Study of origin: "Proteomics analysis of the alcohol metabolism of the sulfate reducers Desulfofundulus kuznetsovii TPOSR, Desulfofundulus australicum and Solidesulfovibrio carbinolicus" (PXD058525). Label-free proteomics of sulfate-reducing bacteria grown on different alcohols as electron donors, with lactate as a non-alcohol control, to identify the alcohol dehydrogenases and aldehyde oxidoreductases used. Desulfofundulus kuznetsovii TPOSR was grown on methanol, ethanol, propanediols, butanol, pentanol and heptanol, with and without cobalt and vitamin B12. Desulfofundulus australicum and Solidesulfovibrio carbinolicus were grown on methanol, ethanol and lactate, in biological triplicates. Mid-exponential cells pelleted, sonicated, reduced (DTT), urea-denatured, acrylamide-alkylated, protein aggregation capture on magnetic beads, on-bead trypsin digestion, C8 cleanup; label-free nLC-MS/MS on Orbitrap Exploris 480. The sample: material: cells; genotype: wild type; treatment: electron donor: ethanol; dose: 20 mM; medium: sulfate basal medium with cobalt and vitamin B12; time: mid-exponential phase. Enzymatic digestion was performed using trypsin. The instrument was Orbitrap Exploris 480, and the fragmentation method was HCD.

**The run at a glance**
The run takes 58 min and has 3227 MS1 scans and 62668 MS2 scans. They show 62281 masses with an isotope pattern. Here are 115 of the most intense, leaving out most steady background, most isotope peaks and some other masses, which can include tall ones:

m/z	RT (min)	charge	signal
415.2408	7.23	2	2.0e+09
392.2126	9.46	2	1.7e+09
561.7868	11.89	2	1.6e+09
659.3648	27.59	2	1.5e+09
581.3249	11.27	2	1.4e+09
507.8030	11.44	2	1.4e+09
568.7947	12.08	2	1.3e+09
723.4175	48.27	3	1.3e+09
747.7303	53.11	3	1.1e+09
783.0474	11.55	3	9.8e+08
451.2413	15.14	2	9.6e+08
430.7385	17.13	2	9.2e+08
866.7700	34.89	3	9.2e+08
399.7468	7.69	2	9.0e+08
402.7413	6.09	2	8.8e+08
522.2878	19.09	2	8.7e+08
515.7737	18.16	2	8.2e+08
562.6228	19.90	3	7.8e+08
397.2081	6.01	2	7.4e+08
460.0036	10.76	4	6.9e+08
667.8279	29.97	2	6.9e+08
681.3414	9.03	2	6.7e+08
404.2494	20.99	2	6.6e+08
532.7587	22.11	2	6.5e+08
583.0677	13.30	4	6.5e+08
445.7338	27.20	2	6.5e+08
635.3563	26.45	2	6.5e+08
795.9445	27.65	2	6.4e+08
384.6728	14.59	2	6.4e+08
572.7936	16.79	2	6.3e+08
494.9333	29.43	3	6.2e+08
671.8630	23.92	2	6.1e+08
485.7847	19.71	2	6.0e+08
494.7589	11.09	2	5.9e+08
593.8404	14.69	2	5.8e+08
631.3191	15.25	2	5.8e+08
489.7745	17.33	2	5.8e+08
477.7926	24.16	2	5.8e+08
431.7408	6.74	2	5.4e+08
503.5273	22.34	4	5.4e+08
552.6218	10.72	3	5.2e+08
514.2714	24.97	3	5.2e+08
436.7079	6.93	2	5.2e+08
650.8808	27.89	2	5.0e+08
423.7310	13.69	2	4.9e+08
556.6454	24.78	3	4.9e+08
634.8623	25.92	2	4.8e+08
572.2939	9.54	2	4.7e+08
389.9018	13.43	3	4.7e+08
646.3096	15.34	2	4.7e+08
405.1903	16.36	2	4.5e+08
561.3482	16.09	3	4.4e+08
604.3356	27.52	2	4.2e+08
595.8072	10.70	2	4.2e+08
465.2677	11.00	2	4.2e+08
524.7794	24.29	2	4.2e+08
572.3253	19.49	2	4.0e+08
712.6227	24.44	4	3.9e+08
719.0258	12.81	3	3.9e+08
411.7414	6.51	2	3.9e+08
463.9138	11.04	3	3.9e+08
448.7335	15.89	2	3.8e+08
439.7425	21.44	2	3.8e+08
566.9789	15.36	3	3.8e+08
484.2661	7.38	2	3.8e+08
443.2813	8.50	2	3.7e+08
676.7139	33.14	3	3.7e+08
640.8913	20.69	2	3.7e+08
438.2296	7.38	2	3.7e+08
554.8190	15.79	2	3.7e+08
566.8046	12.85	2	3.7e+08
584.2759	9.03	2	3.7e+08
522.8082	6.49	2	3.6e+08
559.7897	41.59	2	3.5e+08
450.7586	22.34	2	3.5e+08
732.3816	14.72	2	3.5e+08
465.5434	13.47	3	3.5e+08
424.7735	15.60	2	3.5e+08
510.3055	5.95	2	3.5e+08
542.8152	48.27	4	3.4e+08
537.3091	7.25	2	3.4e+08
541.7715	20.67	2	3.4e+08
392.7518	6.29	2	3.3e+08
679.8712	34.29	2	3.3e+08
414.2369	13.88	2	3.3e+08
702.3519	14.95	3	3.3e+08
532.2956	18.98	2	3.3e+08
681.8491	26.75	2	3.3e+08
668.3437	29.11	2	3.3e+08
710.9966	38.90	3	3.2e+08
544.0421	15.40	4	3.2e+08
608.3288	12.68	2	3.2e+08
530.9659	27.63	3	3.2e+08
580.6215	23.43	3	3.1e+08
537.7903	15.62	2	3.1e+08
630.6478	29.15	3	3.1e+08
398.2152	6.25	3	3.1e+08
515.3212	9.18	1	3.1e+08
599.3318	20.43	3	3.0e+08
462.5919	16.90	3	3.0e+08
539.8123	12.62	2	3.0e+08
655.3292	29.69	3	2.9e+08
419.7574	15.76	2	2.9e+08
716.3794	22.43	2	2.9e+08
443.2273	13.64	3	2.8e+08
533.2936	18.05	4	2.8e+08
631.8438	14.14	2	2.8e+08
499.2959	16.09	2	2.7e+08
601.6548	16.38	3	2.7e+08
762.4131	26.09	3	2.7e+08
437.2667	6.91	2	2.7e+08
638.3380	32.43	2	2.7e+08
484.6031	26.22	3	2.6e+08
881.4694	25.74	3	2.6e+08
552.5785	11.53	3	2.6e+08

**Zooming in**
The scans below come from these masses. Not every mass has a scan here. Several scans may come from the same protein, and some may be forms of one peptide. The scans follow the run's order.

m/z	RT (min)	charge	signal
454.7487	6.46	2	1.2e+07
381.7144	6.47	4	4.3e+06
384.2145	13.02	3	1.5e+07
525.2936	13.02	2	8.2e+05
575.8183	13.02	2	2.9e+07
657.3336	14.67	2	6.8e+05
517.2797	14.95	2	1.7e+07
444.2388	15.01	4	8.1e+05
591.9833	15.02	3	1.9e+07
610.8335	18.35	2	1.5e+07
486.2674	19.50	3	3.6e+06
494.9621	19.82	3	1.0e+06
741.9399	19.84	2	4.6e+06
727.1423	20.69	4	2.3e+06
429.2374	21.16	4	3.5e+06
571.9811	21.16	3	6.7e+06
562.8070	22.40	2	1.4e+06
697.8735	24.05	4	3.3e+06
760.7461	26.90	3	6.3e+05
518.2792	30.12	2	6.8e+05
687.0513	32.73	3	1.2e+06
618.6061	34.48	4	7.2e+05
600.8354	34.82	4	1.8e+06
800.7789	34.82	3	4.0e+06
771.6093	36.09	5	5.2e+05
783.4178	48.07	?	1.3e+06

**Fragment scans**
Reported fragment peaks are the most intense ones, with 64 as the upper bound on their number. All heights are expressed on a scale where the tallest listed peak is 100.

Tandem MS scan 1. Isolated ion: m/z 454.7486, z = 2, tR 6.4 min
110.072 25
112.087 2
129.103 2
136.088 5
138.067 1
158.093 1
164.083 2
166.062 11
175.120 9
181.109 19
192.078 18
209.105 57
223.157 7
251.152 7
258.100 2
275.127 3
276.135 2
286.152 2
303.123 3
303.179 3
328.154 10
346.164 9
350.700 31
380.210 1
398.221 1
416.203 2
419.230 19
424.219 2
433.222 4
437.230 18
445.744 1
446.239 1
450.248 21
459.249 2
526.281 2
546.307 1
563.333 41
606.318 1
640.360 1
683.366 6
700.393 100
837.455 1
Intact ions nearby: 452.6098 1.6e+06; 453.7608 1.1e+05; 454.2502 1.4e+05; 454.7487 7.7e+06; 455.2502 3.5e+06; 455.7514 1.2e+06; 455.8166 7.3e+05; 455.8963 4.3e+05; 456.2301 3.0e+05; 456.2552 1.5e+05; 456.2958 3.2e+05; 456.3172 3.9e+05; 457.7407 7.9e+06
Best match: AHHIFQR
Conf.: 99%
Fragment annotation:
m/z 110.072: immonium H
m/z 112.087: immonium R-NH3
m/z 158.093: y1-NH3
m/z 175.120: y1
m/z 181.109: a2
m/z 209.105: b2
m/z 223.157: HI-CO internal
m/z 251.152: HI internal
m/z 275.127: HH internal
m/z 276.135: FQ internal
m/z 286.152: y2-NH3
m/z 303.179: y2
m/z 328.154: b3-H2O
m/z 346.164: b3
m/z 350.700: y5^2
m/z 398.221: HIF internal
m/z 419.230: y6^2
m/z 433.222: y3-NH3
m/z 445.744: precursor-H2O^2
m/z 446.239: precursor-NH3^2
m/z 450.248: y3
m/z 459.249: b4
m/z 526.281: HIFQ internal
m/z 546.307: y4-NH3
m/z 563.333: y4
m/z 606.318: b5
m/z 683.366: y5-NH3
m/z 700.393: y5
m/z 837.455: y6

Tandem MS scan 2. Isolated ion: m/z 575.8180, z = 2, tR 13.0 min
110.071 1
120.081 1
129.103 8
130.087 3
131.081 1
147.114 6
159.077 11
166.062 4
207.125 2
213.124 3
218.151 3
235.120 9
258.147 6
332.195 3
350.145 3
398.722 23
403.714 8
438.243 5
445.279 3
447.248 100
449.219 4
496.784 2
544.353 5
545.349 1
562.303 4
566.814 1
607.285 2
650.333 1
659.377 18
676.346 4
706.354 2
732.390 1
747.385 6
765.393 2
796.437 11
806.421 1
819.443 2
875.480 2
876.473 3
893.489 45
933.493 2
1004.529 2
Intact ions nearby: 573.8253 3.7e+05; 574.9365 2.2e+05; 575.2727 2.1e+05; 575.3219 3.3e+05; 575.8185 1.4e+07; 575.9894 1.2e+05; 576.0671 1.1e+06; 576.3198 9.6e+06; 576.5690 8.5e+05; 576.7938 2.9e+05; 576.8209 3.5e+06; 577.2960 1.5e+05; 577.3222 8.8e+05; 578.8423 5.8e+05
Best match: TGVPHDVLNAK
Conf.: 99%
Fragment annotation:
m/z 110.071: immonium H
m/z 129.103: y1-H2O
m/z 130.087: y1-NH3
m/z 131.081: a2
m/z 147.114: y1
m/z 159.077: b2
m/z 207.125: PH-CO internal
m/z 218.151: y2
m/z 235.120: PH internal
m/z 258.147: b3
m/z 332.195: y3
m/z 350.145: PHD internal
m/z 398.722: y7^2
m/z 438.243: y8-H2O^2
m/z 445.279: y4
m/z 447.248: y8^2
m/z 449.219: VPHD internal
m/z 496.784: y9^2
m/z 544.353: y5
m/z 562.303: PHDVL internal
m/z 566.814: precursor-H2O^2
m/z 607.285: b6
m/z 659.377: y6
m/z 676.346: PHDVLN internal
m/z 706.354: b7
m/z 796.437: y7
m/z 819.443: b8
m/z 875.480: y8-H2O
m/z 893.489: y8
m/z 933.493: b9
m/z 1004.529: b10

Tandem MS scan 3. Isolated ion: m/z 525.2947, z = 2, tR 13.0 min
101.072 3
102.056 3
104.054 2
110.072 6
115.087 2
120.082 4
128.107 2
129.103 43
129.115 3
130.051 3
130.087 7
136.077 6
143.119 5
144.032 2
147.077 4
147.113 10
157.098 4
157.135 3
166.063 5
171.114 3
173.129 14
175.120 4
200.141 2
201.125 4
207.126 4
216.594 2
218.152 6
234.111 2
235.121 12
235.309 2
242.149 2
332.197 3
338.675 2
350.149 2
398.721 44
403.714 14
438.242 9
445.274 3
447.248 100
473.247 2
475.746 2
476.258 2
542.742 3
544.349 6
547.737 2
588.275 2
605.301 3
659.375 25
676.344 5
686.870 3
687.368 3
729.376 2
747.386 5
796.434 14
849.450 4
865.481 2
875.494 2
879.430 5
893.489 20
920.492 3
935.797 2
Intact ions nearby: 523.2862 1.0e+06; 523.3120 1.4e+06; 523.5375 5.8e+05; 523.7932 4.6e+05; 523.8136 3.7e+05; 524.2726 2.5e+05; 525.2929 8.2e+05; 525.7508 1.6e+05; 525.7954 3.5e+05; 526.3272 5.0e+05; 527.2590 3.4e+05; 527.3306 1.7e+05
Relative to scan 2, the neutral mass is about 101.05 Da lighter. The two peak together, so the shorter may have broken off the longer in the ion source. Shared peaks include that scan's y3, y4, y5, y6, y7, y7^2, y8 and y8^2. Shifted by that mass: that scan's b3 to 157.098 (b2 here), b7 to 605.301 (b6 here).
Best match: GVPHDVLNAK
Conf.: 99%
Fragment annotation:
m/z 110.072: immonium H
m/z 129.103: a2
m/z 130.087: y1-NH3
m/z 147.113: y1
m/z 157.098: b2
m/z 200.141: y2-H2O
m/z 201.125: y2-NH3
m/z 207.126: PH-CO internal
m/z 218.152: y2
m/z 235.121: PH internal
m/z 332.197: y3
m/z 350.149: PHD internal
m/z 398.721: y7^2
m/z 438.242: y8-H2O^2
m/z 445.274: y4
m/z 447.248: y8^2
m/z 544.349: y5
m/z 605.301: b6
m/z 659.375: y6
m/z 676.344: PHDVLN internal
m/z 796.434: y7
m/z 893.489: y8

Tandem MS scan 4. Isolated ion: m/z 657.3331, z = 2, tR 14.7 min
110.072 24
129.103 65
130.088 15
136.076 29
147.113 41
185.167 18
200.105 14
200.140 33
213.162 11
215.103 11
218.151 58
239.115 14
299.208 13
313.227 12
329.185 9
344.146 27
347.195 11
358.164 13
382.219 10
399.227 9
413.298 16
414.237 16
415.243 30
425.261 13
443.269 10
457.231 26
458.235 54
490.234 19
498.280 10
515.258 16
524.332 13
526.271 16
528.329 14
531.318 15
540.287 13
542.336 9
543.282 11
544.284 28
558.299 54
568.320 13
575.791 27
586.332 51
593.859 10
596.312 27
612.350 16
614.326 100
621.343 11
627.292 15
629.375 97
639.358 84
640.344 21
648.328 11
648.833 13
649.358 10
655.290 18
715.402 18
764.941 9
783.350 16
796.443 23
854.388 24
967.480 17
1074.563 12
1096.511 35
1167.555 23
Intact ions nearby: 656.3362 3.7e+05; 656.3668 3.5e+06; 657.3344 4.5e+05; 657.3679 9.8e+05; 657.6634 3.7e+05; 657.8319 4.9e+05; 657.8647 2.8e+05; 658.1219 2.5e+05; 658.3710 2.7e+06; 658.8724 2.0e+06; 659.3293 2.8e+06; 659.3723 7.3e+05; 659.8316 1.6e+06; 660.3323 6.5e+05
Best match: YSD[-18.0106]GLHQALEAK
Conf.: 70%
Next best: YS[-18.0106]DGLHQAIEAK (confidence 10%); YSD[-18.0106]GLHQAIEAK (confidence 10%)
Fragment annotation (top candidate):
m/z 110.072: immonium H
m/z 129.103: y1-H2O
m/z 130.088: y1-NH3
m/z 136.076: immonium Y
m/z 147.113: y1
m/z 200.140: y2-H2O
m/z 218.151: y2
m/z 329.185: y3-H2O
m/z 347.195: y3
m/z 531.318: y5
m/z 575.791: y11^2
m/z 627.292: a6
m/z 648.328: precursor-H2O^2
m/z 648.833: precursor-H2O^2 13C
m/z 655.290: b6
m/z 783.350: b7
m/z 796.443: y7
m/z 854.388: b8
m/z 967.480: b9
m/z 1096.511: b10
m/z 1167.555: b11

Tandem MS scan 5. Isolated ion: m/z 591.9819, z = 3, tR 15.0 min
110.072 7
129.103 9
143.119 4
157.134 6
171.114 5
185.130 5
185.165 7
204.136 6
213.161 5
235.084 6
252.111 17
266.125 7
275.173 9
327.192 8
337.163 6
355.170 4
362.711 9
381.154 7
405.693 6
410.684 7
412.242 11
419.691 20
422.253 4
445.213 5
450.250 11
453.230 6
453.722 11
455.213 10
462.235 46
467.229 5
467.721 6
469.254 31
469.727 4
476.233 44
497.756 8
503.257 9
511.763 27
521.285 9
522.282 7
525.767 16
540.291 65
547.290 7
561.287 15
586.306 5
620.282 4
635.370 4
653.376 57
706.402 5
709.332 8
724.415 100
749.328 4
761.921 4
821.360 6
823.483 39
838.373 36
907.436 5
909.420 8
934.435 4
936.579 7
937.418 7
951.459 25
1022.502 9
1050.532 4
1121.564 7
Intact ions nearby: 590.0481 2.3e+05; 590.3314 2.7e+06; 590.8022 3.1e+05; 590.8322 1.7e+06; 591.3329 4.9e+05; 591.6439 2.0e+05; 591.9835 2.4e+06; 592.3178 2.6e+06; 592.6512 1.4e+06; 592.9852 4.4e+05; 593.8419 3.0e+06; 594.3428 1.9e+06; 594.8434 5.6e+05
Best match: NHEKEAEIVALAGHAGK
Conf.: 99%
Fragment annotation:
m/z 110.072: immonium H
m/z 129.103: y1-H2O
m/z 143.119: VA-CO internal
m/z 157.134: AL-CO internal
m/z 171.114: VA internal
m/z 185.130: AL internal
m/z 185.165: IV-CO internal
m/z 204.136: y2
m/z 213.161: IV internal
m/z 235.084: b2-NH3
m/z 252.111: b2
m/z 266.125: AGH internal
m/z 275.173: y3
m/z 327.192: y7^2
m/z 337.163: AGHA internal
m/z 355.170: b6^2
m/z 362.711: y8^2
m/z 381.154: b3
m/z 410.684: b7-H2O^2
m/z 412.242: y9^2
m/z 419.691: b7^2
m/z 467.229: b8-H2O^2
m/z 467.721: b8-NH3^2
m/z 469.254: y5
m/z 476.233: b8^2
m/z 525.767: b9^2
m/z 540.291: y6
m/z 561.287: b10^2
m/z 586.306: precursor-NH3^3
m/z 620.282: b5-H2O
m/z 653.376: y7
m/z 709.332: b6
m/z 724.415: y8
m/z 761.921: y15^2
m/z 823.483: y9
m/z 838.373: b7
m/z 934.435: b8-NH3
m/z 951.459: b8
m/z 1050.532: b9
m/z 1121.564: b10

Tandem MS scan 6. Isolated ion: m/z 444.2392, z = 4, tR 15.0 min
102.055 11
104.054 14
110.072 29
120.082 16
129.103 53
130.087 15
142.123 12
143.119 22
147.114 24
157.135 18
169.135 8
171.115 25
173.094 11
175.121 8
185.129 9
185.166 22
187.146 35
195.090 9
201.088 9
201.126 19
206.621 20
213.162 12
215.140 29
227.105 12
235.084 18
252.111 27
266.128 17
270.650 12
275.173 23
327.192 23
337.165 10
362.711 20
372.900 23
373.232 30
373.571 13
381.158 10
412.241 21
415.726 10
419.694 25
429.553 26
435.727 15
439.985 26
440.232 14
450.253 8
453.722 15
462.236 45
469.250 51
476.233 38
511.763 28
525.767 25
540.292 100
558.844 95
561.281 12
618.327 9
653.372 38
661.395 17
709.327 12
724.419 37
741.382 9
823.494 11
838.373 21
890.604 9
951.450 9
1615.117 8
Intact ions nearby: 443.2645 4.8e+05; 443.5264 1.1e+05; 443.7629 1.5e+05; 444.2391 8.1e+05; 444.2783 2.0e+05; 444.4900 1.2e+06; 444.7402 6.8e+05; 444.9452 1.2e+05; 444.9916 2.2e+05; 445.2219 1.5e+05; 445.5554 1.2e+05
Same neutral mass as scan 5, at another charge and at about the same time. The peaks in common include scan 5's y5, y6, y7, y7^2, y8, y8^2, y9 and y9^2.
Best match: NHEKEAEIVALAGHAGK
Conf.: 99%
Fragment annotation:
m/z 102.055: immonium E
m/z 110.072: immonium H
m/z 129.103: y1-H2O
m/z 130.087: y1-NH3
m/z 143.119: VA-CO internal
m/z 147.114: y1
m/z 157.135: AL-CO internal
m/z 171.115: VA internal
m/z 173.094: EA-CO internal
m/z 185.129: AL internal
m/z 185.166: IV-CO internal
m/z 195.090: GH internal
m/z 201.088: EA internal
m/z 206.621: y4^2
m/z 213.162: IV internal
m/z 235.084: b2-NH3
m/z 252.111: b2
m/z 266.128: AGH internal
m/z 270.650: y6^2
m/z 275.173: y3
m/z 327.192: y7^2
m/z 337.165: AGHA internal
m/z 362.711: y8^2
m/z 381.158: b3
m/z 412.241: y9^2
m/z 415.726: y16^4
m/z 419.694: b7^2
m/z 439.985: precursor-NH3^4
m/z 440.232: precursor-NH3^4 13C
m/z 469.250: y5
m/z 476.233: b8^2
m/z 525.767: b9^2
m/z 540.292: y6
m/z 561.281: b10^2
m/z 653.372: y7
m/z 709.327: b6
m/z 724.419: y8
m/z 741.382: b14-H2O^2
m/z 823.494: y9
m/z 838.373: b7
m/z 951.450: b8

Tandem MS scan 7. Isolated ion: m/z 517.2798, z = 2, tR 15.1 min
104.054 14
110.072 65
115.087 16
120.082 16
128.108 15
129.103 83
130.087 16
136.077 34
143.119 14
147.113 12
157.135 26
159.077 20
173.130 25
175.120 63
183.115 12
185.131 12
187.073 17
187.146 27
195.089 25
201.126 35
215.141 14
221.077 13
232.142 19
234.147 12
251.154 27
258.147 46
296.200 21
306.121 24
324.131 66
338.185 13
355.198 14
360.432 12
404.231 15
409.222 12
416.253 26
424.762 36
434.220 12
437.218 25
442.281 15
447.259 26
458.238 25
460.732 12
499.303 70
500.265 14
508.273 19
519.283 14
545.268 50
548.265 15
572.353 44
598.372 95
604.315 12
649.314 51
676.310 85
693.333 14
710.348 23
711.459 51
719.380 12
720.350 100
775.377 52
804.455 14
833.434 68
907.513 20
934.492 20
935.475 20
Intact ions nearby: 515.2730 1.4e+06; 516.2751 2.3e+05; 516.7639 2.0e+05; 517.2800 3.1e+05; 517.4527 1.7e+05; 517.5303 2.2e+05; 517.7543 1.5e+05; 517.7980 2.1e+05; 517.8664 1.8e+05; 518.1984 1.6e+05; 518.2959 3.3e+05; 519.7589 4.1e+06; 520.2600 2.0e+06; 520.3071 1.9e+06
Best match: VTIATNMAGR
Conf.: 99%
Fragment annotation:
m/z 104.054: immonium M
m/z 173.130: a2
m/z 175.120: y1
m/z 183.115: b2-H2O
m/z 201.126: b2
m/z 232.142: y2
m/z 296.200: b3-H2O
m/z 434.220: y4
m/z 508.273: precursor-H2O^2
m/z 548.265: y5
m/z 649.314: y6
m/z 720.350: y7
m/z 833.434: y8
m/z 934.492: y9
Likely interfering peptide: SGIVMSPEGR (2+, m/z 516.76): b3 258.147, y4 458.238, y5 545.268, y6 676.310, y7 775.377

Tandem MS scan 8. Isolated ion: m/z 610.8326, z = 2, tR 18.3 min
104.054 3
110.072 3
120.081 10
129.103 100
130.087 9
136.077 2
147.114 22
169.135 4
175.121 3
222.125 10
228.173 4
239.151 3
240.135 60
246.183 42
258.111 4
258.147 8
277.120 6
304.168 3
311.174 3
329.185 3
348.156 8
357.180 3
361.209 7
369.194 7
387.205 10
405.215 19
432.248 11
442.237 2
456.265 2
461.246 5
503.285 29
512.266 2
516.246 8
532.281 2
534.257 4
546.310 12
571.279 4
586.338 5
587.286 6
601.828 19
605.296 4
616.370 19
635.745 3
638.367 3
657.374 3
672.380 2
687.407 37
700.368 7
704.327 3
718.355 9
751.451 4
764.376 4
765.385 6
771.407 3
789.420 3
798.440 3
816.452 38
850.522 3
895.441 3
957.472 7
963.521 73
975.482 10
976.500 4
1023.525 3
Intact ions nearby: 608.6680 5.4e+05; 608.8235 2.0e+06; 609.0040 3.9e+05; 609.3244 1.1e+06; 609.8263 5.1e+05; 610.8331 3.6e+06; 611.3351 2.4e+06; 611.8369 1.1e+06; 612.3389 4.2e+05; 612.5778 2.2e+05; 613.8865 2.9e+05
Best match: EKFEAIAADVK
Conf.: 99%
Fragment annotation:
m/z 120.081: immonium F
m/z 129.103: y1-H2O
m/z 130.087: y1-NH3
m/z 147.114: y1
m/z 228.173: y2-H2O
m/z 240.135: b2-H2O
m/z 246.183: y2
m/z 258.111: AAD internal
m/z 258.147: b2
m/z 277.120: FE internal
m/z 348.156: FEA internal
m/z 357.180: AADV internal
m/z 361.209: y3
m/z 387.205: b3-H2O
m/z 405.215: b3
m/z 432.248: y4
m/z 461.246: FEAI internal
m/z 503.285: y5
m/z 516.246: b4-H2O
m/z 534.257: b4
m/z 546.310: y10^2
m/z 587.286: b5-H2O
m/z 601.828: precursor-H2O^2
m/z 605.296: b5
m/z 616.370: y6
m/z 687.407: y7
m/z 700.368: b6-H2O
m/z 771.407: b7-H2O
m/z 789.420: b7
m/z 798.440: y8-H2O
m/z 816.452: y8
m/z 957.472: b9-H2O
m/z 963.521: y9
m/z 975.482: b9

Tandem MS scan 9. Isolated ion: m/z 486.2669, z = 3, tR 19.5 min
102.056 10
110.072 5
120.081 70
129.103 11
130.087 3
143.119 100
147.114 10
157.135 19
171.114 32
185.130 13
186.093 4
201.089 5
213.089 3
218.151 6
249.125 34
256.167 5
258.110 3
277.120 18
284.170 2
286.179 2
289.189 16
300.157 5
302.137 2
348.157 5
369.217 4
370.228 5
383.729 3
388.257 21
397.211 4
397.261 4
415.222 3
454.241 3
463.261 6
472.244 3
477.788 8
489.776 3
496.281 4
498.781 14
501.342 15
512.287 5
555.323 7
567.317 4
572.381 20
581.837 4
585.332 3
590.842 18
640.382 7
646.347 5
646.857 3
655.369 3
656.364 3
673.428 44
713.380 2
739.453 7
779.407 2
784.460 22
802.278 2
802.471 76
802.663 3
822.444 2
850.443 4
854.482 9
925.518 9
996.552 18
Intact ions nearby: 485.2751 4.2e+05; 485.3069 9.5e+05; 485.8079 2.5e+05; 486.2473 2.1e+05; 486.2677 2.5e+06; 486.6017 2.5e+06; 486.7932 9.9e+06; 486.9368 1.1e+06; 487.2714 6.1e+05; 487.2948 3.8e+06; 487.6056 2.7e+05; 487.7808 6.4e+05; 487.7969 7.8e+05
Best match: FEAIAADVKDLHK
Conf.: 99%
Fragment annotation:
m/z 102.056: immonium E
m/z 110.072: immonium H
m/z 120.081: immonium F
m/z 129.103: y1-H2O
m/z 130.087: y1-NH3
m/z 147.114: y1
m/z 249.125: a2
m/z 256.167: AIA internal
m/z 258.110: AAD internal
m/z 277.120: b2
m/z 284.170: y2
m/z 348.157: b3
m/z 370.228: y6^2
m/z 397.261: y3
m/z 463.261: y8^2
m/z 489.776: y9-H2O^2
m/z 498.781: y9^2
m/z 512.287: y4
m/z 555.323: y10^2
m/z 581.837: y11-H2O^2
m/z 590.842: y11^2
m/z 640.382: y5
m/z 646.857: y12-NH3^2
m/z 655.369: y12^2
m/z 739.453: y6
m/z 854.482: y7
m/z 925.518: y8
m/z 996.552: y9
Likely interfering peptide: GIETAIVAAK (2+, m/z 486.79): b2 171.114, y2 218.151, y3 289.189, b3 300.157, y4 388.257, b5 472.244, y5 501.342, y6 572.381, b6 585.332, y7 673.428, y8 802.471

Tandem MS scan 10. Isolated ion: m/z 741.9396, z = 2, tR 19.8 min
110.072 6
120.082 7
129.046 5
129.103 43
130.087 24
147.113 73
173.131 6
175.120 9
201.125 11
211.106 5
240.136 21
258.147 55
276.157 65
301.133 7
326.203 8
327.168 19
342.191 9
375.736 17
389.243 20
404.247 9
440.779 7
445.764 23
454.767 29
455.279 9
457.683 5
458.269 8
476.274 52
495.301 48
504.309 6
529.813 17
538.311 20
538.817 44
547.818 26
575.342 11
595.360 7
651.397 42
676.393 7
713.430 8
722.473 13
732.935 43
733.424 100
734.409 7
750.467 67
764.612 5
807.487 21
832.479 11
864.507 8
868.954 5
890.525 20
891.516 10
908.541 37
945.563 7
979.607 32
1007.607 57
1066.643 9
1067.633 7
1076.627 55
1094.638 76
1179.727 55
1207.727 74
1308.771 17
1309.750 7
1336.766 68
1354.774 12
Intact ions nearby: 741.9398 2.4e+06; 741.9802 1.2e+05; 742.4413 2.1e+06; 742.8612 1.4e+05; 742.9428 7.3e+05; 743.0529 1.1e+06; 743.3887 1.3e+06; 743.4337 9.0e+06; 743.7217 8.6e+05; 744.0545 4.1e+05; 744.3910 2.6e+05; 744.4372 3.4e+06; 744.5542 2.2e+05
Best match: RGQPVLVGTVSIEK
Conf.: 98%
Fragment annotation:
m/z 129.103: y1-H2O
m/z 130.087: y1-NH3
m/z 147.113: y1
m/z 173.131: TV-CO internal
m/z 201.125: TV internal
m/z 258.147: y2-H2O
m/z 276.157: y2
m/z 342.191: b3
m/z 375.736: b7^2
m/z 389.243: y3
m/z 404.247: b8^2
m/z 445.764: b9-H2O^2
m/z 454.767: b9^2
m/z 458.269: y4-H2O
m/z 476.274: y4
m/z 495.301: b10-H2O^2
m/z 504.309: b10^2
m/z 538.311: b5
m/z 538.817: b11-H2O^2
m/z 547.818: b11^2
m/z 575.342: y5
m/z 595.360: b12-H2O^2
m/z 651.397: b6
m/z 676.393: y6
m/z 722.473: a7
m/z 732.935: precursor-H2O^2
m/z 733.424: precursor-NH3^2
m/z 750.467: b7
m/z 807.487: b8
m/z 832.479: y8
m/z 890.525: b9-H2O
m/z 891.516: b9-NH3
m/z 908.541: b9
m/z 945.563: y9
m/z 979.607: a10
m/z 1007.607: b10
m/z 1066.643: a11
m/z 1076.627: b11-H2O
m/z 1094.638: b11
m/z 1179.727: a12
m/z 1207.727: b12
m/z 1308.771: y13-H2O
m/z 1309.750: y13-NH3
m/z 1336.766: b13

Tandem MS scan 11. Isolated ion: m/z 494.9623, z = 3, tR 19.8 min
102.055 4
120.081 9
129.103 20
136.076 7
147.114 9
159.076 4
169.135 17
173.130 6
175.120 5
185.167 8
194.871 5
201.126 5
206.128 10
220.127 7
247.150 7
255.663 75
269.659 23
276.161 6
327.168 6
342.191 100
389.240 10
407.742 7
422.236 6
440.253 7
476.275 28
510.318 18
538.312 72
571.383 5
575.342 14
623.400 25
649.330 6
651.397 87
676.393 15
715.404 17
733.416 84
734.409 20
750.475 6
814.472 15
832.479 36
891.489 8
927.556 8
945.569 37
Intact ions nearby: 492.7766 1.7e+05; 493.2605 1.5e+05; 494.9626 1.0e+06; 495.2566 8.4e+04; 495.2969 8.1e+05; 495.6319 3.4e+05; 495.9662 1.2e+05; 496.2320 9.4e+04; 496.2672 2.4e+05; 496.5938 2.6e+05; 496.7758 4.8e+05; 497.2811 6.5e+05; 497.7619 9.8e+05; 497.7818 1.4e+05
Same neutral mass as scan 10, in a different charge state and at about the same time. Shared peaks include scan 10's y1, y2, y3, y4, y5, y6, y8 and y9.
Best match: RGQPVLVGTVSIEK
Conf.: 99%
Fragment annotation:
m/z 102.055: immonium E
m/z 129.103: y1-H2O
m/z 147.114: y1
m/z 159.076: GT internal
m/z 173.130: TV-CO internal
m/z 201.126: TV internal
m/z 220.127: b4^2
m/z 269.659: b5^2
m/z 276.161: y2
m/z 342.191: b3
m/z 389.240: y3
m/z 407.742: y8-H2O^2
m/z 476.275: y4
m/z 510.318: a5
m/z 538.312: b5
m/z 575.342: y5
m/z 623.400: a6
m/z 651.397: b6
m/z 676.393: y6
m/z 715.404: y7-H2O
m/z 733.416: y7
m/z 750.475: b7
m/z 814.472: y8-H2O
m/z 832.479: y8
m/z 927.556: y9-H2O
m/z 945.569: y9

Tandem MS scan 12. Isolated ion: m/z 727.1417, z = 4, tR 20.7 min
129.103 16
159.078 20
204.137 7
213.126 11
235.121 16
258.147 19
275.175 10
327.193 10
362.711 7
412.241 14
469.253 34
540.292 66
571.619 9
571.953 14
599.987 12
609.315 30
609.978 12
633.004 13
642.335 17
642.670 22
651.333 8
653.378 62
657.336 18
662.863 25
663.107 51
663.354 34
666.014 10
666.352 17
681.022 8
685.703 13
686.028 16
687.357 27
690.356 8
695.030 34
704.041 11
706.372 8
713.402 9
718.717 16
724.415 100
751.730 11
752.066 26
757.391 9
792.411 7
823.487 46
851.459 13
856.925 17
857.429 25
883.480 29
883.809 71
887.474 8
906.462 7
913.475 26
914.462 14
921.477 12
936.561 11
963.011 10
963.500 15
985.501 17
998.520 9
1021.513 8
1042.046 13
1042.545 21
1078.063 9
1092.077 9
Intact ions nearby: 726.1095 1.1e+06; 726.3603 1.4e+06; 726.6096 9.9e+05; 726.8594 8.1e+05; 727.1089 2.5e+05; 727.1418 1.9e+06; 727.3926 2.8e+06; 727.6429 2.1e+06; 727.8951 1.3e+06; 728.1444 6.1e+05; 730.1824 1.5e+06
Relative to scan 6, the neutral mass is about 1131.61 Da heavier. The peaks in common include scan 6's y5, y6, y7, y7^2, y8, y8^2, y9 and y9^2. Shifted by that mass, divided by the ion's charge: scan 6's b7^2 to 985.501 (b18^2 here), b8^2 to 1042.046 (b19^2 here).
Best match: TGVPHDVLNAKNHEKEAEIVALAGHAGK
Conf.: 90%
Fragment annotation:
m/z 129.103: y1-H2O
m/z 159.078: b2
m/z 204.137: y2
m/z 235.121: PH internal
m/z 258.147: b3
m/z 275.175: y3
m/z 327.193: y7^2
m/z 362.711: y8^2
m/z 412.241: y9^2
m/z 469.253: y5
m/z 540.292: y6
m/z 653.378: y7
m/z 657.336: b18^3
m/z 662.863: y25^4
m/z 695.030: b19^3
m/z 724.415: y8
m/z 751.730: b21^3
m/z 752.066: b21^3 13C
m/z 823.487: y9
m/z 883.480: y25^3
m/z 883.809: y25^3 13C
m/z 887.474: y17^2
m/z 936.561: y10
m/z 985.501: b18^2
m/z 1042.046: b19^2
m/z 1042.545: b19^2 13C
m/z 1092.077: y21-NH3^2

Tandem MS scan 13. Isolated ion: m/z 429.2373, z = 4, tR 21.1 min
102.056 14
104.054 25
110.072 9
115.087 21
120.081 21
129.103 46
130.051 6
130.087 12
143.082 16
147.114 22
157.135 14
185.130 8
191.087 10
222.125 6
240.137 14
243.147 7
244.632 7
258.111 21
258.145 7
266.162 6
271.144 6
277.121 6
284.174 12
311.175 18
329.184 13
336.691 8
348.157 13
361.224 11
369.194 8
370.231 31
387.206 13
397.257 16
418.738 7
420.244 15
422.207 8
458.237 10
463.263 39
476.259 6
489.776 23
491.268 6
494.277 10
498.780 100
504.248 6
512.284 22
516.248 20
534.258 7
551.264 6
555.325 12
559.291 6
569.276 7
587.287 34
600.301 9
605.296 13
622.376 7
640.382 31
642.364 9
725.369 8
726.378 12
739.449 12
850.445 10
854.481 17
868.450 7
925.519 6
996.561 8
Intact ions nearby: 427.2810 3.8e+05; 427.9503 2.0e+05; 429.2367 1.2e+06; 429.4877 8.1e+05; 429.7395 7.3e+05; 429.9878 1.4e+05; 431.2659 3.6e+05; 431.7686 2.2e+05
Compared with scan 9, the neutral mass is about 257.14 Da heavier. The peaks in common include that scan's y6, y6^2, y7, y8, y8^2, y9, y9^2 and y10^2. Moved by the same mass: that scan's b2 to 534.258 (b4 here), b3 to 605.296 (b5 here).
Best match: EKFEAIAADVKDLHK
Conf.: 99%
Fragment annotation:
m/z 102.056: a1
m/z 110.072: immonium H
m/z 115.087: AA-CO internal
m/z 120.081: immonium F
m/z 129.103: y1-H2O
m/z 130.087: y1-NH3
m/z 143.082: AA internal
m/z 147.114: y1
m/z 157.135: AI-CO internal
m/z 185.130: AI internal
m/z 240.137: b2-H2O
m/z 258.111: AAD internal
m/z 258.145: b2
m/z 266.162: y2-H2O
m/z 277.121: FE internal
m/z 284.174: y2
m/z 348.157: FEA internal
m/z 361.224: y6-H2O^2
m/z 370.231: y6^2
m/z 387.206: b3-H2O
m/z 397.257: y3
m/z 418.738: y7-H2O^2
m/z 463.263: y8^2
m/z 489.776: y9-H2O^2
m/z 494.277: y4-H2O
m/z 498.780: y9^2
m/z 512.284: y4
m/z 516.248: b4-H2O
m/z 534.258: b4
m/z 555.325: y10^2
m/z 587.287: b5-H2O
m/z 605.296: b5
m/z 622.376: y5-H2O
m/z 640.382: y5
m/z 739.449: y6
m/z 854.481: y7
m/z 925.519: y8
m/z 996.561: y9

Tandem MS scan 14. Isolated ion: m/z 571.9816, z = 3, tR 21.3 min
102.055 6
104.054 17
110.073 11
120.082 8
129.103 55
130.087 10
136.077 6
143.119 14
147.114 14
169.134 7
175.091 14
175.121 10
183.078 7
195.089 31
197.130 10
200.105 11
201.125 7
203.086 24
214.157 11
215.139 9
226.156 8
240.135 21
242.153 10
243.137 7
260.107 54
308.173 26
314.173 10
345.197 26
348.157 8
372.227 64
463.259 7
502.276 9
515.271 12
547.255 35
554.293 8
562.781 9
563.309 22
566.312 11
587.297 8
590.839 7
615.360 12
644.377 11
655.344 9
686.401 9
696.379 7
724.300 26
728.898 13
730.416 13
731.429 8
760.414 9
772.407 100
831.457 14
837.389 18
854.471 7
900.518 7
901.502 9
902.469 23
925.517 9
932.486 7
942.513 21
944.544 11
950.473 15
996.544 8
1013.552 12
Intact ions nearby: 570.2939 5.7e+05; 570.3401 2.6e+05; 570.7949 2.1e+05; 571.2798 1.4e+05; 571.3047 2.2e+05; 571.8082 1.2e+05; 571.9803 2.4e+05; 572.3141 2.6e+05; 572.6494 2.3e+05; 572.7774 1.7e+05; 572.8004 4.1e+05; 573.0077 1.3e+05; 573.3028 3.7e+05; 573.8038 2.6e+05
Same neutral mass as scan 13, in a different charge state and at about the same time. The peaks in common include that scan's y1, y7, y8, y8^2 and y9.
Best match: EKFEAIAADVKDLHK
Conf.: 90%
Fragment annotation:
m/z 102.055: a1
m/z 110.073: immonium H
m/z 120.082: immonium F
m/z 129.103: y1-H2O
m/z 130.087: y1-NH3
m/z 147.114: y1
m/z 240.135: b2-H2O
m/z 463.259: y8^2
m/z 566.312: precursor-NH3^3
m/z 590.839: y11^2
m/z 728.898: y13^2
m/z 854.471: y7
m/z 925.517: y8
m/z 996.544: y9
Likely interfering peptide: QLTDALNNVR (2+, m/z 572.31): y1 175.121, y4 502.276, y5 615.360, y6 686.401, y8 902.469

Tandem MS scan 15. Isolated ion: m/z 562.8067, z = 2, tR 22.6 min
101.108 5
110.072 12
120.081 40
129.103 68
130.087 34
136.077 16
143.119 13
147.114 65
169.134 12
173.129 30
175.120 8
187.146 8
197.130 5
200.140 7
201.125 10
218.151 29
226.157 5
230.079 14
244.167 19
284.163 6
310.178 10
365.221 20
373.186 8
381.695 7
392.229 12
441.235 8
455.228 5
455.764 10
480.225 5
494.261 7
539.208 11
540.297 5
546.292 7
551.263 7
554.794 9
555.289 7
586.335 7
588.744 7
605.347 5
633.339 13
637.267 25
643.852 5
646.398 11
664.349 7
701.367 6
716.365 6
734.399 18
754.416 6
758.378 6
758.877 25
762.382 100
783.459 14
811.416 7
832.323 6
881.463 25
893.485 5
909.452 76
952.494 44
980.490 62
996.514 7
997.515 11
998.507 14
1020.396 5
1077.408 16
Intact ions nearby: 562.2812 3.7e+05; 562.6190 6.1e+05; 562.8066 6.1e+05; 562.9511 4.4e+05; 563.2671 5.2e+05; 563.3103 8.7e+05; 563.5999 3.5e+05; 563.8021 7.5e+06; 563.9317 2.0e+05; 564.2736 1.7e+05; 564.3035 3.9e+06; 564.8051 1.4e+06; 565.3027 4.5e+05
Best match: KDFPDLVYK
Conf.: 99%
Fragment annotation:
m/z 101.108: a1
m/z 120.081: immonium F
m/z 129.103: y1-H2O
m/z 130.087: y1-NH3
m/z 136.077: immonium Y
m/z 147.114: y1
m/z 310.178: y2
m/z 373.186: b3-H2O
m/z 441.235: y7^2
m/z 716.365: b6
m/z 734.399: y6
m/z 881.463: y7
m/z 996.514: y8
Likely interfering peptide: SERFLEFAK (2+, m/z 563.80): y2 218.151, y3 365.221, y4 494.261, b5 633.339, y6 754.416, b6 762.382, b7 909.452, b8 980.490

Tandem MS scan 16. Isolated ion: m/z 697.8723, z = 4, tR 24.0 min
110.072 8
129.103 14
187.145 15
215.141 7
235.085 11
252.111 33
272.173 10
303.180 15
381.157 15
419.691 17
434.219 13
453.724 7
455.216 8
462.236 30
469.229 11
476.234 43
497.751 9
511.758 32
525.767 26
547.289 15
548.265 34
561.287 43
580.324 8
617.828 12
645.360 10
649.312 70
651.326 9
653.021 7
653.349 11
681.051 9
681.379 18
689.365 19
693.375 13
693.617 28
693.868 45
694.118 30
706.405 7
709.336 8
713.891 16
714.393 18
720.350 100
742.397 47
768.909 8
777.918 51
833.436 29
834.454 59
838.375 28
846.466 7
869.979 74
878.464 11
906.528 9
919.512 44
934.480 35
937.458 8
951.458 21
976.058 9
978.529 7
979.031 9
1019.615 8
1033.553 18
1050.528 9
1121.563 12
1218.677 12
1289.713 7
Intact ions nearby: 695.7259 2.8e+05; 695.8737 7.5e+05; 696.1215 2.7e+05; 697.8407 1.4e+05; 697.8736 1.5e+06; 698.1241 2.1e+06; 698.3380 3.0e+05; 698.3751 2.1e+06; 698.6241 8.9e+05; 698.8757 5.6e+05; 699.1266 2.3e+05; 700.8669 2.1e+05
Compared with scan 6, this peptide measures about 1014.53 Da heavier. Shared peaks include scan 6's b3, b6, b7, b7^2, b8, b8^2, b9^2 and b10^2. Shifted by that mass, divided by the ion's charge: that scan's y3 to 1289.713 (y13 here), y4^2 to 713.891 (y14^2 here), y6^2 to 777.918 (y16^2 here), y7^2 to 834.454 (y17^2 here), y8^2 to 869.979 (y18^2 here).
Best match: NHEKEAEIVALAGHAGKVTIATNMAGR
Conf.: 99%
Fragment annotation:
m/z 110.072: immonium H
m/z 187.145: TI-CO internal
m/z 215.141: TI internal
m/z 235.085: b2-NH3
m/z 252.111: b2
m/z 303.180: y3
m/z 381.157: b3
m/z 419.691: b7^2
m/z 434.219: y4
m/z 476.234: b8^2
m/z 525.767: b9^2
m/z 548.265: y5
m/z 561.287: b10^2
m/z 580.324: y18^3
m/z 617.828: b11^2
m/z 645.360: y13^2
m/z 649.312: y6
m/z 653.349: b12^2
m/z 693.375: precursor-H2O^4
m/z 693.617: precursor-NH3^4
m/z 693.868: precursor-NH3^4 13C
m/z 694.118: precursor-NH3^4 13C2
m/z 709.336: b6
m/z 713.891: y14^2
m/z 714.393: y14^2 13C
m/z 720.350: y7
m/z 742.397: y15^2
m/z 768.909: y16-H2O^2
m/z 777.918: y16^2
m/z 833.436: y8
m/z 834.454: y17^2
m/z 838.375: b7
m/z 846.466: y25^3
m/z 869.979: y18^2
m/z 878.464: b17^2
m/z 919.512: y19^2
m/z 934.480: y9
m/z 951.458: b8
m/z 976.058: y20^2
m/z 978.529: b19^2
m/z 979.031: b19^2 13C
m/z 1033.553: y10
m/z 1050.528: b9
m/z 1121.563: b10
m/z 1218.677: y12
m/z 1289.713: y13

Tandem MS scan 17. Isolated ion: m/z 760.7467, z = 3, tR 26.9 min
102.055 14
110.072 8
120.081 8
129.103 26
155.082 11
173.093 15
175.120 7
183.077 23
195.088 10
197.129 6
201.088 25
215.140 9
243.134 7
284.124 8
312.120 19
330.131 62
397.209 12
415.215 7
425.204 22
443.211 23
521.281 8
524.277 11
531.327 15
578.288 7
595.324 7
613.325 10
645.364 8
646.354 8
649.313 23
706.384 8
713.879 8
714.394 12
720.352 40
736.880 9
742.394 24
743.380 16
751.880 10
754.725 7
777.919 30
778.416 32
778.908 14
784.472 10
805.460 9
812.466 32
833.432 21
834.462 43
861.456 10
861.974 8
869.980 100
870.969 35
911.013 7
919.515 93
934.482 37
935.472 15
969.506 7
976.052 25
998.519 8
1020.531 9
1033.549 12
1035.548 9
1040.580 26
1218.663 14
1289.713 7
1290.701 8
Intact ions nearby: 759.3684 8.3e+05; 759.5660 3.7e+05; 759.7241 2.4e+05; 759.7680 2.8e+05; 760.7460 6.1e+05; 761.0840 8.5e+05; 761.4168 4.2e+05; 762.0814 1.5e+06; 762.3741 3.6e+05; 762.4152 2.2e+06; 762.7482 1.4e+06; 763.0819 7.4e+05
Against scan 16, the neutral mass is about 508.24 Da lighter. The peaks in common include that scan's y13^2, y14^2, y15^2, y16^2, y17^2, y18^2, y19^2 and y20^2. Moved by the same mass: scan 16's b6 to 201.088 (b2 here), b7 to 330.131 (b3 here), b8 to 443.211 (b4 here), b10 to 613.325 (b6 here).
Best match: EAEIVALAGHAGKVTIATNMAGR
Conf.: 99%
Fragment annotation:
m/z 102.055: a1
m/z 110.072: immonium H
m/z 173.093: a2
m/z 175.120: y1
m/z 183.077: b2-H2O
m/z 195.088: GH internal
m/z 197.129: TI-H2O internal
m/z 201.088: b2
m/z 215.140: TI internal
m/z 243.134: EI internal
m/z 312.120: b3-H2O
m/z 330.131: b3
m/z 425.204: b4-H2O
m/z 443.211: b4
m/z 524.277: b5-H2O
m/z 595.324: b6-H2O
m/z 613.325: b6
m/z 645.364: y13^2
m/z 649.313: y6
m/z 713.879: y14^2
m/z 720.352: y7
m/z 742.394: y15^2
m/z 777.919: y16^2
m/z 778.416: y16^2 13C
m/z 833.432: y8
m/z 834.462: y17^2
m/z 861.456: y18-NH3^2
m/z 869.980: y18^2
m/z 911.013: y19-NH3^2
m/z 919.515: y19^2
m/z 934.482: y9
m/z 976.052: y20^2
m/z 1033.549: y10
m/z 1040.580: y21^2
m/z 1218.663: y12
m/z 1289.713: y13

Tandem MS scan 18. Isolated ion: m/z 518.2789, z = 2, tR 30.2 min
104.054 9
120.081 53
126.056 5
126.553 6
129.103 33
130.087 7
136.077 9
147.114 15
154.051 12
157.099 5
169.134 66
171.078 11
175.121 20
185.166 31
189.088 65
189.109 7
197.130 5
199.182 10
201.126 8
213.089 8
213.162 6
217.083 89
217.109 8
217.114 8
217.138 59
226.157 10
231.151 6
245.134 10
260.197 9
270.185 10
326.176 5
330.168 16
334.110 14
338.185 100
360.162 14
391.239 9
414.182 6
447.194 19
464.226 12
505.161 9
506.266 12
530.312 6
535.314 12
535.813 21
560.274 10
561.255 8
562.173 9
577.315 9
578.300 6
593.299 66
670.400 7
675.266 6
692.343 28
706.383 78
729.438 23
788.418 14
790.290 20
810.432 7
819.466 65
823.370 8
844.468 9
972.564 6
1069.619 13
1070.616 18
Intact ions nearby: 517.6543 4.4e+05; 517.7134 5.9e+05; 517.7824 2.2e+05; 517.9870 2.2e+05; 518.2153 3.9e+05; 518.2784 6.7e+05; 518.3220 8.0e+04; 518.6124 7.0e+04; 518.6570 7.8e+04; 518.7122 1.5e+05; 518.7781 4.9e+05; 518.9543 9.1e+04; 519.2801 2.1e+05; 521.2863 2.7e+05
Best match: SELLSDMLK
Conf.: 99%
Fragment annotation:
m/z 104.054: immonium M
m/z 129.103: y1-H2O
m/z 130.087: y1-NH3
m/z 147.114: y1
m/z 189.088: a2
m/z 217.083: b2
m/z 260.197: y2
m/z 330.168: b3
m/z 334.110: SDM internal
m/z 360.162: DML internal
m/z 391.239: y3
m/z 447.194: LSDM internal
m/z 506.266: y4
m/z 593.299: y5
m/z 706.383: y6
m/z 819.466: y7
Likely interfering peptide: VLGVIPKDPLMGAIK (3+, m/z 517.65): b2 213.162, b3 270.185, y7 729.438, y8 844.468, y9 972.564, y10 1069.619

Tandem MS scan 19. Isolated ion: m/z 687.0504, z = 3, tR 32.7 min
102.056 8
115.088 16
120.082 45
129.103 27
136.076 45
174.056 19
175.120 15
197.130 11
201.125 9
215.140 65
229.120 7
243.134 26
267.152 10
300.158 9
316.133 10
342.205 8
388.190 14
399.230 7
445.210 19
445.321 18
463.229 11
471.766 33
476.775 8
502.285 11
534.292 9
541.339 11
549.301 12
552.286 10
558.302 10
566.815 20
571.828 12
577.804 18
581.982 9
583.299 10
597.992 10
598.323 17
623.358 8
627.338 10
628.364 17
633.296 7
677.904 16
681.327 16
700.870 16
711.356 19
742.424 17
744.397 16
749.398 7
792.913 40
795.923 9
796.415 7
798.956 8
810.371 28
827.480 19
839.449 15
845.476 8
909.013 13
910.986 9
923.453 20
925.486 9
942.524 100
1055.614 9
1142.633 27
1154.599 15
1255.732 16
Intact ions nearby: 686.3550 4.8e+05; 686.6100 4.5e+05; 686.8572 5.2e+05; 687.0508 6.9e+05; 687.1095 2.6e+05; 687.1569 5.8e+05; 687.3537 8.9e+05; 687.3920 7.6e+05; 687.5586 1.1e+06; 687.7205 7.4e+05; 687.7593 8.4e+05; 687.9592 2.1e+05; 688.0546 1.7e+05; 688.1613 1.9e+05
Best match: EIYGLEVISIPTNKPMVR
Conf.: 99%
Fragment annotation:
m/z 102.056: a1
m/z 136.076: immonium Y
m/z 175.120: y1
m/z 201.125: IS internal
m/z 215.140: a2
m/z 229.120: EV internal
m/z 243.134: b2
m/z 300.158: GLE internal
m/z 342.205: LEV internal
m/z 388.190: b3-H2O
m/z 399.230: GLEV internal
m/z 445.210: b4-H2O
m/z 463.229: b4
m/z 471.766: y8^2
m/z 502.285: y4
m/z 558.302: b5-H2O
m/z 571.828: y10^2
m/z 628.364: y11^2
m/z 677.904: y12^2
m/z 742.424: y13^2
m/z 827.480: y15^2
m/z 845.476: y7
m/z 909.013: y16^2
m/z 942.524: y8
m/z 1055.614: y9
m/z 1142.633: y10
m/z 1255.732: y11
Likely interfering peptide: FFDKALIEREKPDMVIEEFTER (4+, m/z 686.36): y4 552.286, y5 681.327, y6 810.371, y7 923.453

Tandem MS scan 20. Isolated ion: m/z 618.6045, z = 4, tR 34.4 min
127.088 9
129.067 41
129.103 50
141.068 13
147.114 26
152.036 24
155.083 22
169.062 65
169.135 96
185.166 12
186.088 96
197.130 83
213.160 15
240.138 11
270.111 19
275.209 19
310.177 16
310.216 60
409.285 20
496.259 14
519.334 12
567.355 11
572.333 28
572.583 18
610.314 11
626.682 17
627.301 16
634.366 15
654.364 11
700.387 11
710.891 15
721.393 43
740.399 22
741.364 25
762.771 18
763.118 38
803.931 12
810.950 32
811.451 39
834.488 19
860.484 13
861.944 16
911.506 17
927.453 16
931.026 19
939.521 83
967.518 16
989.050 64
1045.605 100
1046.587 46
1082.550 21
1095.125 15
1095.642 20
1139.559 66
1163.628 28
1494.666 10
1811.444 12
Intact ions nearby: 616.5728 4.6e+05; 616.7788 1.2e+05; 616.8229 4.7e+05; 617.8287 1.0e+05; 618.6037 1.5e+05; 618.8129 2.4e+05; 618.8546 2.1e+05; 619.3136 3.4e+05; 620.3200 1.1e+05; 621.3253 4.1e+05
Best match: GQPVLVGTVSIEKSELLSDMLKK
Conf.: 99%
Fragment annotation:
m/z 129.103: y1-H2O
m/z 147.114: y1
m/z 169.062: b2-NH3
m/z 169.135: PV-CO internal
m/z 185.166: VL-CO internal
m/z 186.088: b2
m/z 197.130: PV internal
m/z 213.160: VL internal
m/z 275.209: y2
m/z 409.285: PVLV internal
m/z 519.334: y4
m/z 567.355: PVLVGT internal
m/z 572.333: y21^4
m/z 572.583: y21^4 13C
m/z 626.682: y17^3
m/z 634.366: y5
m/z 710.891: y12^2
m/z 721.393: y6
m/z 762.771: y21^3
m/z 810.950: y14^2
m/z 811.451: y14^2 13C
m/z 834.488: y7
m/z 860.484: y15^2
m/z 939.521: y17^2
m/z 989.050: y18^2
m/z 1045.605: y19^2
m/z 1095.125: y20^2
m/z 1163.628: y10

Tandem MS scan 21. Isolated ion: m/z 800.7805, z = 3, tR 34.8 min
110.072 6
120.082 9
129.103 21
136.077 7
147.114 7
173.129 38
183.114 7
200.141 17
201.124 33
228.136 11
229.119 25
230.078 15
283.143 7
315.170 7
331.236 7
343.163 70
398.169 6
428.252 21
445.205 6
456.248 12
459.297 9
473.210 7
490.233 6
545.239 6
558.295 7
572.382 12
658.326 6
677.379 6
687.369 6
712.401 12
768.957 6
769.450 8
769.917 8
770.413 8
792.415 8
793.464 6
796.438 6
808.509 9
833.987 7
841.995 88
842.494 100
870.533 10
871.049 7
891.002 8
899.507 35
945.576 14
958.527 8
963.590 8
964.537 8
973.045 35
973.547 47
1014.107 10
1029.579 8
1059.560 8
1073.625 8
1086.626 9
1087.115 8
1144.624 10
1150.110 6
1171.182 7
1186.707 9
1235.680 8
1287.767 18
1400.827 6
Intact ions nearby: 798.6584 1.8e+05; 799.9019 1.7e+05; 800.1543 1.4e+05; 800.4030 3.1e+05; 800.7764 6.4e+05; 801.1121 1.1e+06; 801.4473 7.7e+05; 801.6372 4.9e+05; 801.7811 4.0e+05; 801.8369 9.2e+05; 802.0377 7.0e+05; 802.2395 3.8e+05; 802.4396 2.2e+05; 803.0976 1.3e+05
Best match: IDNLFDPANITLQHHVLQALK
Conf.: 98%
Fragment annotation:
m/z 110.072: immonium H
m/z 120.082: immonium F
m/z 129.103: y1-H2O
m/z 147.114: y1
m/z 200.141: NL-CO internal
m/z 201.124: a2
m/z 228.136: NL internal
m/z 229.119: b2
m/z 230.078: DN internal
m/z 283.143: PAN internal
m/z 315.170: a3
m/z 331.236: y3
m/z 343.163: b3
m/z 398.169: DPAN internal
m/z 428.252: a4
m/z 456.248: b4
m/z 459.297: y4
m/z 490.233: DNLF internal
m/z 572.382: y5
m/z 793.464: y14^2
m/z 808.509: y7
m/z 841.995: y15^2
m/z 842.494: y15^2 13C
m/z 891.002: y16-NH3^2
m/z 899.507: y16^2
m/z 945.576: y8
m/z 964.537: y17-NH3^2
m/z 973.045: y17^2
m/z 973.547: y17^2 13C
m/z 1029.579: y18^2
m/z 1073.625: y9
m/z 1186.707: y10
m/z 1287.767: y11
m/z 1400.827: y12

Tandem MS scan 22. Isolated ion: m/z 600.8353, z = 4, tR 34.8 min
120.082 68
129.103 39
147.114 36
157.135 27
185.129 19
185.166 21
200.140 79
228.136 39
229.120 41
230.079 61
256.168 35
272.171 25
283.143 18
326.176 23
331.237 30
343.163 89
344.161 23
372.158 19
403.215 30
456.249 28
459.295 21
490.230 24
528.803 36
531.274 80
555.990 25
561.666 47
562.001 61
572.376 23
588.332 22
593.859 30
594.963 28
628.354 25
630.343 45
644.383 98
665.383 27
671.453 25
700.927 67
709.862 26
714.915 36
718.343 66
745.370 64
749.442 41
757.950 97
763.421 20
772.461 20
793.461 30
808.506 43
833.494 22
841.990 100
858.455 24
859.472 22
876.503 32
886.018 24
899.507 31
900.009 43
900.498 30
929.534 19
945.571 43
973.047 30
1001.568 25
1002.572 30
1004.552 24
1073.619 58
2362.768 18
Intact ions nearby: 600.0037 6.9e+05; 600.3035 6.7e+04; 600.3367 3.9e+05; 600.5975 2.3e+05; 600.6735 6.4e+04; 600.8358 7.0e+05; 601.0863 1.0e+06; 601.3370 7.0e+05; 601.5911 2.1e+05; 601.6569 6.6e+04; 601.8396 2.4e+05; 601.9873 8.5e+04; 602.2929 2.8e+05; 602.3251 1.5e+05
Same neutral mass as scan 21, at another charge and at about the same time. The peaks in common include that scan's y5, y7, y8, y9, y14^2, y15^2, y16^2 and y17^2.
Best match: IDNLFDPANITLQHHVLQALK
Conf.: 99%
Fragment annotation:
m/z 120.082: immonium F
m/z 129.103: y1-H2O
m/z 147.114: y1
m/z 157.135: AL-CO internal
m/z 185.129: AL internal
m/z 200.140: NL-CO internal
m/z 228.136: NL internal
m/z 229.120: b2
m/z 230.079: DN internal
m/z 283.143: PAN internal
m/z 331.237: y3
m/z 343.163: b3
m/z 456.249: b4
m/z 459.295: y4
m/z 490.230: DNLF internal
m/z 528.803: y9-NH3^2
m/z 561.666: y15^3
m/z 562.001: y15^3 13C
m/z 572.376: y5
m/z 593.859: y10^2
m/z 644.383: y11^2
m/z 671.453: y6
m/z 700.927: y12^2
m/z 718.343: b6
m/z 749.442: y13-NH3^2
m/z 757.950: y13^2
m/z 793.461: y14^2
m/z 808.506: y7
m/z 833.494: y15-NH3^2
m/z 841.990: y15^2
m/z 899.507: y16^2
m/z 900.009: y16^2 13C
m/z 945.571: y8
m/z 973.047: y17^2
m/z 1073.619: y9

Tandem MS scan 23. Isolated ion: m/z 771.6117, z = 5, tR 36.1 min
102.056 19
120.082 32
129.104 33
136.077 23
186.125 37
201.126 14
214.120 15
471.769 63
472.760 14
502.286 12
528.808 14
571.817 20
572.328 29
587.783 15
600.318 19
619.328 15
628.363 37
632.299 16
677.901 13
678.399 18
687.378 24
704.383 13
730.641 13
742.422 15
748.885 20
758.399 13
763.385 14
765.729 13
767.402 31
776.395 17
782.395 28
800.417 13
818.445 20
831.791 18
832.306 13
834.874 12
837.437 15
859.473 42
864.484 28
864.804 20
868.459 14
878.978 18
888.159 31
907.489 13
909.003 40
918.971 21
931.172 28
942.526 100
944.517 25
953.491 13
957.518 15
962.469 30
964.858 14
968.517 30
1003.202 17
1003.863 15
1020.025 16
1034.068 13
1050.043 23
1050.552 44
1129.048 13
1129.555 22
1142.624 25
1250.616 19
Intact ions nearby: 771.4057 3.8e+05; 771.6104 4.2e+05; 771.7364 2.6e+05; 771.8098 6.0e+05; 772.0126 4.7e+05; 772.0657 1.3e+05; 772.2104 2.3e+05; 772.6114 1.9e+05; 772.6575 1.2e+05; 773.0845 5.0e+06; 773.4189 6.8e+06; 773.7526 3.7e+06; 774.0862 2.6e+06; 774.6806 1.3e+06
Best match: KLSGMTGTADTEAVEFREIYGLEVISIPTNKPMVR at M+1
Conf.: 90%
Fragment annotation:
m/z 102.056: immonium E
m/z 120.082: immonium F
m/z 136.077: immonium Y
m/z 471.769: y8^2
m/z 502.286: y4
m/z 571.817: y10^2
m/z 587.783: b12-H2O^2
m/z 600.318: b6-H2O
m/z 628.363: y11^2
m/z 632.299: b13^2
m/z 677.901: y12^2
m/z 678.399: y12^2 13C
m/z 742.422: y13^2
m/z 758.399: b8-H2O
m/z 776.395: b8
m/z 909.003: y16^2
m/z 942.526: y8
m/z 962.469: b10
m/z 1129.048: b21^2
m/z 1129.555: b21^2 13C
m/z 1142.624: y10

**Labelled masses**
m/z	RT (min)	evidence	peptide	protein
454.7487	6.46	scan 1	AHHIFQR	secA
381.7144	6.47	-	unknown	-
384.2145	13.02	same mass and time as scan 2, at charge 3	TGVPHDVLNAK	secA
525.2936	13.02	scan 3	GVPHDVLNAK	secA
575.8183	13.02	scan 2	TGVPHDVLNAK	secA
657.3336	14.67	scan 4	YSD[-18.0106]GLHQALEAK (site uncertain)	secA
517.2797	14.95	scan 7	VTIATNMAGR	secA
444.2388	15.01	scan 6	NHEKEAEIVALAGHAGK	secA
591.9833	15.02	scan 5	NHEKEAEIVALAGHAGK	secA
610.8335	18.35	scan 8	EKFEAIAADVK	secA
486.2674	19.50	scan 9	FEAIAADVKDLHK	secA
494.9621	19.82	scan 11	RGQPVLVGTVSIEK	secA
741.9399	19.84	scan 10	RGQPVLVGTVSIEK	secA
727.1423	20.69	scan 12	TGVPHDVLNAKNHEKEAEIVALAGHAGK	secA
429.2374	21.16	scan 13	EKFEAIAADVKDLHK	secA
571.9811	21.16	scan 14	EKFEAIAADVKDLHK	secA
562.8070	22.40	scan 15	KDFPDLVYK	secA
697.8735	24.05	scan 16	NHEKEAEIVALAGHAGKVTIATNMAGR	secA
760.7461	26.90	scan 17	EAEIVALAGHAGKVTIATNMAGR	secA
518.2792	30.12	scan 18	SELLSDMLK	secA
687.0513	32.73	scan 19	EIYGLEVISIPTNKPMVR	secA
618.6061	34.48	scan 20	GQPVLVGTVSIEKSELLSDMLKK	secA
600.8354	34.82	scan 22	IDNLFDPANITLQHHVLQALK	secA
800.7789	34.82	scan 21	IDNLFDPANITLQHHVLQALK	secA
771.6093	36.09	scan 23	KLSGMTGTADTEAVEFREIYGLEVISIPTNKPMVR at M+1	secA
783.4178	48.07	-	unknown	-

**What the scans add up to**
- Scans 1, 2, 3, 4, 5, 6, 7, 8, 9, 10, 11, 12, 13, 14, 15, 16, 17, 18, 19, 20, 21, 22 and 23: 19 peptides of Protein translocase subunit SecA (secA, A0A4P6HRF0, Solidesulfovibrio carbinolicus). These scans cover residues 277-304, 331-342, 368-411 and 415-491 of its 838 residues.